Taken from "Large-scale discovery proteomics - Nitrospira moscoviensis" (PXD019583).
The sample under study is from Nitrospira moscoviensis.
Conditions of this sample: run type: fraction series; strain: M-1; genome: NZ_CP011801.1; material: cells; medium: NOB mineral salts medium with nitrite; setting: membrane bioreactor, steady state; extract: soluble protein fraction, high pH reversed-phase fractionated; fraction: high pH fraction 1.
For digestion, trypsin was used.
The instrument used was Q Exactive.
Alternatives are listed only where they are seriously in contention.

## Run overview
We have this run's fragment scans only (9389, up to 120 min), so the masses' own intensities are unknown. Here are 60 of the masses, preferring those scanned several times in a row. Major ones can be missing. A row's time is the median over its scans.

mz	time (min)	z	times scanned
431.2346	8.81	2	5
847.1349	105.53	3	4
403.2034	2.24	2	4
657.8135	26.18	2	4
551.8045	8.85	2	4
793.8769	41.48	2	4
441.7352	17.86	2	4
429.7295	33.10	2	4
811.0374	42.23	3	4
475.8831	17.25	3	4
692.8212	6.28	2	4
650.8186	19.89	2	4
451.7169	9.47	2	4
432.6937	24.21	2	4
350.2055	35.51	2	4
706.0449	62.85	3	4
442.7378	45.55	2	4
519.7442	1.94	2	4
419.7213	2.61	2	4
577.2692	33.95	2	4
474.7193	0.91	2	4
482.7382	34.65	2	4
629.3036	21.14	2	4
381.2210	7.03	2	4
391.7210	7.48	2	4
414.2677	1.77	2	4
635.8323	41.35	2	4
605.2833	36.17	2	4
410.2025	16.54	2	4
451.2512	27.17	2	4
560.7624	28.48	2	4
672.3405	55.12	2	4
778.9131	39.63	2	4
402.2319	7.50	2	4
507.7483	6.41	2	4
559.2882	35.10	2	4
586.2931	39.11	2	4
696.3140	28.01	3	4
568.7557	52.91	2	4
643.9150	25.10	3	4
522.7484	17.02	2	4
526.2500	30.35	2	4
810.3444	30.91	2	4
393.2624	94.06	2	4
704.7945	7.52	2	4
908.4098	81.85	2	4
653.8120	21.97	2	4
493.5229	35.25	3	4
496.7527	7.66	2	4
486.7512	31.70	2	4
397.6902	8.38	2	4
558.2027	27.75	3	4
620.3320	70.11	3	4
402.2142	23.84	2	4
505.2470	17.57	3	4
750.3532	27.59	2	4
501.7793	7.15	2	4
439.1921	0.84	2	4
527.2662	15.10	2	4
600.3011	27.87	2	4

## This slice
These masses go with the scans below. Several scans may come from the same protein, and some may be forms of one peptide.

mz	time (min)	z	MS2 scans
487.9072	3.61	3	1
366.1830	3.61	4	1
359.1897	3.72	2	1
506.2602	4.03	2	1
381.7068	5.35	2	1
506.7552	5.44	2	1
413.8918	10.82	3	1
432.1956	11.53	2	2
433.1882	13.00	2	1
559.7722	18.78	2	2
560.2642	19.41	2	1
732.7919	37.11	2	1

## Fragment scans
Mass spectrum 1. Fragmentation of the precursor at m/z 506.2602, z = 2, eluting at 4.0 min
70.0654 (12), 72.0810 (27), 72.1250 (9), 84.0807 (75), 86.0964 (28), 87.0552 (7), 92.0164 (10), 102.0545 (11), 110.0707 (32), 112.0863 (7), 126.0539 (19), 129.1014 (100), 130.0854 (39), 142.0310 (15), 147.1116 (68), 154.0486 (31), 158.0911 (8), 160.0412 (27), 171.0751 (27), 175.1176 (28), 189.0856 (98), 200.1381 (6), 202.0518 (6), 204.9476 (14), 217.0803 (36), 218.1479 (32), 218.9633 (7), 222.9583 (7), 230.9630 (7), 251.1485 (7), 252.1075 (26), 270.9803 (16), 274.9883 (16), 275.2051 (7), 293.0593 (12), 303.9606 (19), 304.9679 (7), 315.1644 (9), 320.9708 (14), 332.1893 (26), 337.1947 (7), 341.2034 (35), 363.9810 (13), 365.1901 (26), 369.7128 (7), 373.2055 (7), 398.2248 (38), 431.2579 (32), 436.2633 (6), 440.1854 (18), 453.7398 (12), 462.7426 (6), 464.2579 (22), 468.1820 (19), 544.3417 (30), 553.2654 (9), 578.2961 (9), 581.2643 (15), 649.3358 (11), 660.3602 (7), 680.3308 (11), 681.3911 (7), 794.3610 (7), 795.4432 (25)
Peak labels: y_1 +K at 147.1116 | y_2 +A at 218.1479 | y_3 +N at 332.1893 | y_4 +V at 431.2579 | y_5 +L at 544.3417 | y_6 +H at 681.3911 | y_6++ at 341.2034 | y_7++ +G at 369.7128 | y_8 +G at 795.4432 | y_8++ at 398.2248 | y_9++ +E at 462.7426 | b_2 +SE at 217.0803 | b_5 +GGH at 468.1820 | b_6 +L at 581.2643 | b_7 +V at 680.3308 | y_1-H2O at 129.1014 | y_1-NH3 at 130.0854 | y_2-H2O at 200.1381 | y_3-NH3 at 315.1644 | y_9-H2O++ at 453.7398 | a_2 at 189.0856 | a_5 at 440.1854 | a_6 at 553.2654 | HL internal at 251.1485 | GGH internal at 252.1075 | GGHL internal at 365.1901 | HLVN internal at 464.2579 | imm V at 72.0810 | imm K-NH3 at 84.0807 | imm L/I at 86.0964 | imm N at 87.0552 | imm E at 102.0545 | imm H at 110.0707
What it could be:
1) SEGGHLVNAK, 0.99

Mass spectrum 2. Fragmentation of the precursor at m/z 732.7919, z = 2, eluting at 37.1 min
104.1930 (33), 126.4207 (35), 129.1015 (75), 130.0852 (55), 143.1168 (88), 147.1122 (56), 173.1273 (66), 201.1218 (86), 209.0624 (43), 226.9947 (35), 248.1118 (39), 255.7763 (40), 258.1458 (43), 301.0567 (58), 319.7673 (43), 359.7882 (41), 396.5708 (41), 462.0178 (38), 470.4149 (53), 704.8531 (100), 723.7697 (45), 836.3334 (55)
Peak labels: none
What it could be: no confident match

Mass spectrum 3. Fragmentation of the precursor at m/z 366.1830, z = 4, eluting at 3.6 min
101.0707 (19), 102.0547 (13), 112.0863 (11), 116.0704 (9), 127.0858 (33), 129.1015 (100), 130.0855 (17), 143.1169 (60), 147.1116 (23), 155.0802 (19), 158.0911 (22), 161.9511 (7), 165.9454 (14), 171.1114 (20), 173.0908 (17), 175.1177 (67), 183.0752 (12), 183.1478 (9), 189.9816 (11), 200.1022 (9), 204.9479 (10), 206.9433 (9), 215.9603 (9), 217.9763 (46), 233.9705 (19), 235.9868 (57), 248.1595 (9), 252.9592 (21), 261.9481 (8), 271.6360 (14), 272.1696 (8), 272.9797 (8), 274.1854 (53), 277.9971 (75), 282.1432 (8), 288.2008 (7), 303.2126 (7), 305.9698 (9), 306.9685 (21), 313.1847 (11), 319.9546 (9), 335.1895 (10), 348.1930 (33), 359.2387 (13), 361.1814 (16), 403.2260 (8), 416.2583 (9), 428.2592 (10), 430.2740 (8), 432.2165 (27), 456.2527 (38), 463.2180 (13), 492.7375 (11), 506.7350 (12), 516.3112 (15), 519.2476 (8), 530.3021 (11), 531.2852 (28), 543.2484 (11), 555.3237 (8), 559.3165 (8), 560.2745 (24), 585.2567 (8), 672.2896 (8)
Peak labels: y_1 +K at 147.1116 | y_2 +T at 248.1595 | y_3 +S at 335.1895 | b_4 at 456.2527 | y_1-H2O at 129.1015 | y_1-NH3 at 130.0855 | y_2-NH3++ at 116.0704 | b_8-H2O++ at 463.2180 | b_9-H2O++ at 506.7350 | a_1 at 102.0547 | imm R-NH3 at 112.0863
What it could be:
1) ETKPTDRDSPSTK, 0.90

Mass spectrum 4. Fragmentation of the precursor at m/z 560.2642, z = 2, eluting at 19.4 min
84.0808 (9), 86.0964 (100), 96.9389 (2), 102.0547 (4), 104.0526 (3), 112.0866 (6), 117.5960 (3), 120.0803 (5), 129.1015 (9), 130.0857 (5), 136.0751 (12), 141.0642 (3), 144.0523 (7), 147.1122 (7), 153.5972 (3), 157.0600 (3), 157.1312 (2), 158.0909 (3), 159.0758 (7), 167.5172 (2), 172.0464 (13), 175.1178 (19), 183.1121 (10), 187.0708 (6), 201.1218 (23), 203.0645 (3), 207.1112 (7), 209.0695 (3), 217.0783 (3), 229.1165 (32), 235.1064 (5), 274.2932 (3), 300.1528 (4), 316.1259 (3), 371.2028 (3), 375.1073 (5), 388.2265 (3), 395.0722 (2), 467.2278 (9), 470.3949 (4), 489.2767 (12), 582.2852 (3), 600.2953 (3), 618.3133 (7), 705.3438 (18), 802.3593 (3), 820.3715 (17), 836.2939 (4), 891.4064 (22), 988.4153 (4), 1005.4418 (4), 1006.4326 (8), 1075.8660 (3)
Peak labels: y_1 +R at 175.1178 | y_3 +NV at 388.2265 | y_4 +T at 489.2767 | y_5 +E at 618.3133 | y_6 +S at 705.3438 | y_7 +N[Deamidated] at 820.3715 | y_8 +A at 891.4064 | y_9 +D at 1006.4326 | b_2 +ID at 229.1165 | b_3 +A at 300.1528 | y_1-NH3 at 158.0909 | y_3-NH3 at 371.2028 | y_7-H2O at 802.3593 | y_9-H2O at 988.4153 | a_2 at 201.1218 | DA-CO internal at 159.0758 | DA internal at 187.0708 | N[Deamidated]S internal at 203.0645 | SE internal at 217.0783 | imm L/I at 86.0964 | imm E at 102.0547 | imm R-NH3 at 112.0866
What it could be:
1) IDAN[Deamidated]SETNVR, 0.99

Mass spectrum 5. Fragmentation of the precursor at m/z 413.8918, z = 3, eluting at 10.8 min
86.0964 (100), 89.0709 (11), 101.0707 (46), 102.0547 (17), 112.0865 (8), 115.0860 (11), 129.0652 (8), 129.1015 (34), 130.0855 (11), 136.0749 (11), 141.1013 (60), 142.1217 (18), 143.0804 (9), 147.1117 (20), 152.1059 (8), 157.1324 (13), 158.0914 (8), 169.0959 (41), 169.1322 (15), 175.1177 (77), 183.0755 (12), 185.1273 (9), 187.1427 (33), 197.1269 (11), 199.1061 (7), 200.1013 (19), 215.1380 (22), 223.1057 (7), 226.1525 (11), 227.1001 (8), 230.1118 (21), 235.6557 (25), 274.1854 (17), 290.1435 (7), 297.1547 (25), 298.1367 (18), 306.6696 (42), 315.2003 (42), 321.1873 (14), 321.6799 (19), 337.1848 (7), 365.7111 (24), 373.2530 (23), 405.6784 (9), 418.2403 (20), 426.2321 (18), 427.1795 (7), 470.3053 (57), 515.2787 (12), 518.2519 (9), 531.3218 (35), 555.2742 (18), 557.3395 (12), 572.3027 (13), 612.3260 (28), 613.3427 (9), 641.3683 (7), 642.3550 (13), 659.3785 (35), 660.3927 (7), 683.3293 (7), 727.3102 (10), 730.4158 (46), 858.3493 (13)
Peak labels: y_1 +R at 175.1177 | y_2 +V at 274.1854 | y_3 +V at 373.2530 | y_4 +P at 470.3053 | y_4++ at 235.6557 | y_5 +S at 557.3395 | b_2 +KP at 226.1525 | b_4 +EA at 426.2321 | b_5 +E at 555.2742 | b_6 +Q at 683.3293 | y_1-NH3 at 158.0914 | b_3-H2O at 337.1848 | b_3-H2O++ at 169.0959 | PEA internal at 298.1367 | PEAE internal at 427.1795 | imm Q at 101.0707 | imm E at 102.0547 | imm R-NH3 at 112.0865
What it could be:
1) KPEAEQSPVVR, 0.99

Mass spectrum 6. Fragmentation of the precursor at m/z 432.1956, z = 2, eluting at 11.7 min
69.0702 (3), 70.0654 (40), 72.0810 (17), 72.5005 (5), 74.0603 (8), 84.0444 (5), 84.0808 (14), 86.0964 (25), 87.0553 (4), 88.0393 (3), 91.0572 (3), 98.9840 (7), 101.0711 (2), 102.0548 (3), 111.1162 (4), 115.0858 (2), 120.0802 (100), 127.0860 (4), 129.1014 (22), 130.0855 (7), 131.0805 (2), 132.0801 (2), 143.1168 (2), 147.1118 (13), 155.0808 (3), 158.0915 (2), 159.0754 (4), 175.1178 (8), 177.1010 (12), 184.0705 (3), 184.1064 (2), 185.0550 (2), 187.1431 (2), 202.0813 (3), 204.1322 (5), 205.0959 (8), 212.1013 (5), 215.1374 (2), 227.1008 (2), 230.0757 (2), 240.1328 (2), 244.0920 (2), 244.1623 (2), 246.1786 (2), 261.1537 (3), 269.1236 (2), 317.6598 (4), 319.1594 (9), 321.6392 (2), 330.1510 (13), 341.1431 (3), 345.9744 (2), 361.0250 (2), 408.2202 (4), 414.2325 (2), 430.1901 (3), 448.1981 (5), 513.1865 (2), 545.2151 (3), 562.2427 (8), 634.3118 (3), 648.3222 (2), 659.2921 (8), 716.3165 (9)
Peak labels: y_1 +K at 147.1118 | y_3 +GD at 319.1594 | y_4 +E at 448.1981 | y_5 +N at 562.2427 | y_6 +P at 659.2921 | y_6++ at 330.1510 | y_7 +G at 716.3165 | b_2 +FG at 205.0959 | y_1-H2O at 129.1014 | y_1-NH3 at 130.0855 | y_4-H2O at 430.1901 | y_5-NH3 at 545.2151 | y_6-NH3++ at 321.6392 | a_2 at 177.1010 | GP-CO internal at 127.0860 | GP internal at 155.0808 | PN-CO internal at 184.1064 | PN internal at 212.1013 | NE internal at 244.0920 | GPN internal at 269.1236 | PNE internal at 341.1431 | PNEGD internal at 513.1865 | imm P at 70.0654 | imm E-H2O at 84.0444 | imm K-NH3 at 84.0808 | imm N at 87.0553 | imm D at 88.0393 | imm E at 102.0548 | imm F at 120.0802
What it could be:
1) FGPNEGDK, 0.99

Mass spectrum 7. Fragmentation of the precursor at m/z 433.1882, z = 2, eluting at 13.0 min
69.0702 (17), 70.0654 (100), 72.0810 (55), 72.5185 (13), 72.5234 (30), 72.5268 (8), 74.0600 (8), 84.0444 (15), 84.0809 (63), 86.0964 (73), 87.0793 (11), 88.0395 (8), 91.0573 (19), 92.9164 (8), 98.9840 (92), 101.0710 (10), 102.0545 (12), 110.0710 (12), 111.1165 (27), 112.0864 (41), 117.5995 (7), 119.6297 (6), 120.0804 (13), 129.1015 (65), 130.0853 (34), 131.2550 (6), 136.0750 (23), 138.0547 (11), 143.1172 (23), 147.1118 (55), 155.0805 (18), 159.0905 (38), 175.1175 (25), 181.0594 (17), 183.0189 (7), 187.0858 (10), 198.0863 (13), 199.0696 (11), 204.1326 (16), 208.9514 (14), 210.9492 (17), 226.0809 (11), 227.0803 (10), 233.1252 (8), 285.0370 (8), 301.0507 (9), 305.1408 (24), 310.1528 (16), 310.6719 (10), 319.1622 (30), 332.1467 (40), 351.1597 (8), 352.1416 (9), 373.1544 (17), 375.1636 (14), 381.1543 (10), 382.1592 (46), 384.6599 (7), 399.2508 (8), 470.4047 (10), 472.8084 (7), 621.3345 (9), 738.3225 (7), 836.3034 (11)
Peak labels: none
What it could be: unknown

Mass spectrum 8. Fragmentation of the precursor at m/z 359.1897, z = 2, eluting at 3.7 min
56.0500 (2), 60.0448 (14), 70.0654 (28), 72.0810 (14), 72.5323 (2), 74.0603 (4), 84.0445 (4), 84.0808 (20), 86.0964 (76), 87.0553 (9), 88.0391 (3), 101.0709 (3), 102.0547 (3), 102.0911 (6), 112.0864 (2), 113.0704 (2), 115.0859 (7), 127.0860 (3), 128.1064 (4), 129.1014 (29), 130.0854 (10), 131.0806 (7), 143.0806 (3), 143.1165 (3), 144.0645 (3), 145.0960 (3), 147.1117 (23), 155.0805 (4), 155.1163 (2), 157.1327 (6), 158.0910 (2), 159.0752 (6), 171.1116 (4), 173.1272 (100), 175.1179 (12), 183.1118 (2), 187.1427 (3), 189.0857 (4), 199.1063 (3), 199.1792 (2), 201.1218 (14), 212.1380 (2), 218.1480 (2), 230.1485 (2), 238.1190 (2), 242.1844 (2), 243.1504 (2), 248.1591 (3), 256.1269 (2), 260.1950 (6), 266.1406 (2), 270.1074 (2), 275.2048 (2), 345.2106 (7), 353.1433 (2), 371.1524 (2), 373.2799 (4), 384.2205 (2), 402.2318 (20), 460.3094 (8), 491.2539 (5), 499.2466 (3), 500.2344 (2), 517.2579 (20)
Peak labels: y_1 +K at 147.1117 | y_2 +T at 248.1591 | y_3 +P at 345.2106 | y_4 +G at 402.2318 | y_5 +D at 517.2579 | b_2 +SL at 201.1218 | y_1-H2O at 129.1014 | y_1-NH3 at 130.0854 | y_2-H2O at 230.1485 | y_4-H2O at 384.2205 | y_5-H2O at 499.2466 | y_5-NH3 at 500.2344 | b_2-H2O at 183.1118 | a_1 at 60.0448 | a_2 at 173.1272 | GP-CO internal at 127.0860 | GP internal at 155.0805 | PT-CO internal at 171.1116 | PT internal at 199.1063 | GPT-H2O internal at 238.1190 | GPT internal at 256.1269 | DGP internal at 270.1074 | DGPT internal at 371.1524 | imm P at 70.0654 | imm T at 74.0603 | imm K-NH3 at 84.0808 | imm L/I at 86.0964 | imm D at 88.0391
What it could be:
1) SLDGPTK, 0.99

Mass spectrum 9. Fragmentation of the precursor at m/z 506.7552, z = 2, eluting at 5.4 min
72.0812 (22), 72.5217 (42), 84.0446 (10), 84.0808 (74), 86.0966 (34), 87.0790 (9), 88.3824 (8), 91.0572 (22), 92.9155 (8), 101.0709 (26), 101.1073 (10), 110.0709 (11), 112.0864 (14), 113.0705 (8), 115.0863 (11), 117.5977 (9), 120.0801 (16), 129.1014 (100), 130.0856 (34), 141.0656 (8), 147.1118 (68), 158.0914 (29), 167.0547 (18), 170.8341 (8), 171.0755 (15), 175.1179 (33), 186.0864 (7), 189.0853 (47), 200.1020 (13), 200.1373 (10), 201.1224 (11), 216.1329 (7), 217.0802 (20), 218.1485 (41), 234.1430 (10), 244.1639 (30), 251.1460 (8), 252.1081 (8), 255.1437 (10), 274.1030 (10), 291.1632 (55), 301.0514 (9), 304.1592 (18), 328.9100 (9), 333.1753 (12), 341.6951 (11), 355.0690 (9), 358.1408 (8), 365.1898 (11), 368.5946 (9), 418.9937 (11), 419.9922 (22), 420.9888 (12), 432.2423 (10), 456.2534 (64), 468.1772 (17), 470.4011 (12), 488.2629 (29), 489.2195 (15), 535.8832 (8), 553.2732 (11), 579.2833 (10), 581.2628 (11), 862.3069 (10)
Relative to scan 1, the neutral mass is about 0.99 Da heavier. Shared peaks include scan 1's b_2, b_5, b_6, y_1 and y_2. Moved by the same mass, divided by the ion's charge: scan 1's y_3 to 333.1753, y_4 to 432.2423, y_6++ to 341.6951.
Peak labels: y_1 +K at 147.1118 | y_2 +A at 218.1485 | y_3 +N[Deamidated] at 333.1753 | y_4 +V at 432.2423 | y_6++ +HL at 341.6951 | b_2 +SE at 217.0802 | b_3 +G at 274.1030 | b_5 +GH at 468.1772 | b_6 +L at 581.2628 | y_1-H2O at 129.1014 | y_1-NH3 at 130.0856 | y_2-H2O at 200.1373 | y_2-NH3 at 201.1224 | a_2 at 189.0853 | a_6 at 553.2732 | GGH internal at 252.1081 | GGHL internal at 365.1898 | imm V at 72.0812 | imm E-H2O at 84.0446 | imm K-NH3 at 84.0808 | imm L/I at 86.0966 | imm K at 101.1073 | imm H at 110.0709
What it could be:
1) SEGGHLVN[Deamidated]AK, 0.99

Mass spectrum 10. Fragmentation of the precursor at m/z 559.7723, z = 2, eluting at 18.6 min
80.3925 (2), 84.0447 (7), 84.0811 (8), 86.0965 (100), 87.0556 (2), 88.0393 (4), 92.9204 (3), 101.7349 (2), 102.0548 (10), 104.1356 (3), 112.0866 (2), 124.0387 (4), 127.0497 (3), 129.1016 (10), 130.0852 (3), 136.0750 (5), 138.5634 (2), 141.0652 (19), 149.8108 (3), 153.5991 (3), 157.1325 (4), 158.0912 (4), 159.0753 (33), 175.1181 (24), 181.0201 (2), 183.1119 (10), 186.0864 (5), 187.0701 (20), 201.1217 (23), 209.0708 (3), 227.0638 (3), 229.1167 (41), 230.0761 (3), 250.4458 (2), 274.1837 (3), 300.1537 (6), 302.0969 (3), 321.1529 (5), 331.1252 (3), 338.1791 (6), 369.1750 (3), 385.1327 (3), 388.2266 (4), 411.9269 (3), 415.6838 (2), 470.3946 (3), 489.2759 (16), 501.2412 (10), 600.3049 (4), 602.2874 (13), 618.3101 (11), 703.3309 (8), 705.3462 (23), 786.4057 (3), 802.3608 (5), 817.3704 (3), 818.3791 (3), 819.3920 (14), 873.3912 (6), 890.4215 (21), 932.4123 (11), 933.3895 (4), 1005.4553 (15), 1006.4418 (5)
Relative to scan 4, this peptide measures about 0.98 Da lighter. Recurring here: scan 4's b_2, b_3, y_1, y_3, y_4, y_5 and y_6. Moved by the same mass: that scan's y_7 to 819.3920, y_8 to 890.4215, y_9 to 1005.4553.
Peak labels: y_1 +R at 175.1181 | y_2 +V at 274.1837 | y_3 +N at 388.2266 | y_4 +T at 489.2759 | y_5 +E at 618.3101 | y_6 +S at 705.3462 | y_7 +N at 819.3920 | y_8 +A at 890.4215 | y_9 +D at 1005.4553 | b_2 +ID at 229.1167 | b_3 +A at 300.1537 | y_1-NH3 at 158.0912 | y_5-H2O at 600.3049 | y_7-NH3 at 802.3608 | y_8-NH3 at 873.3912 | a_2 at 201.1217 | DA-CO internal at 159.0753 | AN internal at 186.0864 | DA internal at 187.0701 | NSE internal at 331.1252 | imm E-H2O at 84.0447 | imm L/I at 86.0965 | imm N at 87.0556 | imm D at 88.0393 | imm E at 102.0548 | imm R-NH3 at 112.0866
What it could be:
1) IDANSETNVR, 0.99

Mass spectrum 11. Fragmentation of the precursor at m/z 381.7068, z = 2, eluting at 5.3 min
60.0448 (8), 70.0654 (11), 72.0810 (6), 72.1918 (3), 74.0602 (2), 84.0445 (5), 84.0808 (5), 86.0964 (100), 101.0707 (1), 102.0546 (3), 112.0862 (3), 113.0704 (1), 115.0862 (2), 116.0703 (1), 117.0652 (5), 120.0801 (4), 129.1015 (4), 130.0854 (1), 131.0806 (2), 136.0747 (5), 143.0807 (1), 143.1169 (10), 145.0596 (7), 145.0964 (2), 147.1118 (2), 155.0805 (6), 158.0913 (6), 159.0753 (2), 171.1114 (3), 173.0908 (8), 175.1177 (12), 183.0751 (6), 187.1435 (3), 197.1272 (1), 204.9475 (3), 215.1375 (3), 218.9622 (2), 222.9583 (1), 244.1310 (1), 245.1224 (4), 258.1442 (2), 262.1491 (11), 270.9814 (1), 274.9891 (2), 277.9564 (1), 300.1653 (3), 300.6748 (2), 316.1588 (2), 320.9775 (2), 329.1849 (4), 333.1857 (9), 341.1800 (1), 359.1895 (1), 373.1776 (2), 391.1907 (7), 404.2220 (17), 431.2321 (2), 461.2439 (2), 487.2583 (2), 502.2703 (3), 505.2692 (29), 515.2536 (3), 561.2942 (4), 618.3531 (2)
Peak labels: y_1 +R at 175.1177 | y_2 +S at 262.1491 | y_3 +A at 333.1857 | y_4 +A at 404.2220 | y_5 +T at 505.2692 | y_6 +L at 618.3531 | b_2 +SG at 145.0596 | b_3 +L at 258.1442 | b_4 +T at 359.1895 | y_1-NH3 at 158.0913 | y_2-NH3 at 245.1224 | y_3-NH3 at 316.1588 | y_5-H2O at 487.2583 | y_5-H2O++ at 244.1310 | y_6-H2O++ at 300.6748 | y_7-H2O++ at 329.1849 | b_4-H2O at 341.1800 | a_1 at 60.0448 | a_2 at 117.0652 | AA-CO internal at 115.0862 | AS-CO internal at 131.0806 | AA internal at 143.0807 | GL-CO internal at 143.1169 | TA-CO internal at 145.0964 | TA-H2O internal at 155.0805 | AS internal at 159.0753 | GL internal at 171.1114 | TA internal at 173.0908 | LT-CO internal at 187.1435 | LT-H2O internal at 197.1272 | LT internal at 215.1375 | imm T at 74.0602 | imm L/I at 86.0964 | imm R-NH3 at 112.0862
What it could be:
1) SGLTAASR, 0.99

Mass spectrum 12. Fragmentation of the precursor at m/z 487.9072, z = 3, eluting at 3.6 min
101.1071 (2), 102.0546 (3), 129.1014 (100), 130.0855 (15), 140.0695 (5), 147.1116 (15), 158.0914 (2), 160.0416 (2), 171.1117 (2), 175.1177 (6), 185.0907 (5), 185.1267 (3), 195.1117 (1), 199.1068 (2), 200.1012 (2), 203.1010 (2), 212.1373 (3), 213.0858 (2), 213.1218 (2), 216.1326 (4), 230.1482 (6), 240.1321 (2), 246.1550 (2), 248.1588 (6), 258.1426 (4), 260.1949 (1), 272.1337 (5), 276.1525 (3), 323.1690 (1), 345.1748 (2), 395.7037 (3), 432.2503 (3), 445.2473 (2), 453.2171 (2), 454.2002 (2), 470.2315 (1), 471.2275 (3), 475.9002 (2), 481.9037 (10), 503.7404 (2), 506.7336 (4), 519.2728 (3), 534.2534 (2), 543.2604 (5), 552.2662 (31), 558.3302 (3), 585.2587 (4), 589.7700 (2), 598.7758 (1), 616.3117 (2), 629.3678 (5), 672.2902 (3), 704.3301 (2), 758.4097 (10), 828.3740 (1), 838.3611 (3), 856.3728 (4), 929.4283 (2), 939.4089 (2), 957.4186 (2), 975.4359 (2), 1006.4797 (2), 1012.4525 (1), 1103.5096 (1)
Peak labels: y_1 +K at 147.1116 | y_2 +T at 248.1588 | y_5 +SPS at 519.2728 | y_7++ +RD at 395.7037 | y_8++ +D at 453.2171 | y_9 +T at 1006.4797 | y_9++ at 503.7404 | y_10++ +P at 552.2662 | y_11++ +K at 616.3117 | y_1-H2O at 129.1014 | y_1-NH3 at 130.0855 | y_2-H2O at 230.1482 | y_10-H2O++ at 543.2604 | b_2-H2O at 213.0858 | b_9-H2O++ at 506.7336 | b_11-H2O++ at 598.7758 | a_1 at 102.0546 | a_2 at 203.1010 | precursor-H2O+++ at 481.9037 | PTDR internal at 470.2315 | PTDRD internal at 585.2587 | PTDRDS internal at 672.2902 | imm K at 101.1071
What it could be:
1) ETKPTDRDSPSTK, 0.99

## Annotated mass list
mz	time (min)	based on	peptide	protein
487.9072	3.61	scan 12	ETKPTDRDSPSTK	gmk
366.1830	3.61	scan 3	ETKPTDRDSPSTK	gmk
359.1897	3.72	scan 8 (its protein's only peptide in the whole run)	SLDGPTK	Urate oxidase N-terminal domain-containing protein (A0A0K2GHX6) (rests on one peptide)
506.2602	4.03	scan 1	SEGGHLVNAK	sdhA or nadB
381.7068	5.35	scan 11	SGLTAASR	sdhA or nadB
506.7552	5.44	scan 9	SEGGHLVN[Deamidated]AK	sdhA or nadB
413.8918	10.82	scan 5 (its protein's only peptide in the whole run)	KPEAEQSPVVR	Putative TonB-dependent receptor (A0A0K2G7T3) (rests on one peptide)
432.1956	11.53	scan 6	FGPNEGDK	sdhA or nadB
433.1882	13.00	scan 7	unassigned	-
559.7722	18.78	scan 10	IDANSETNVR	sdhA or nadB
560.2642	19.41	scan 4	IDAN[Deamidated]SETNVR	sdhA or nadB
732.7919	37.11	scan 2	unassigned	-

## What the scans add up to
- Scans 1, 4, 6, 9, 10 and 11: 4 peptides of Succinate dehydrogenase/fumarate reductase, flavoprotein subunit (sdhA or nadB, A0A0K2G833). These scans cover residues 51-58, 334-343, 434-443 and 476-483 of its 527 residues.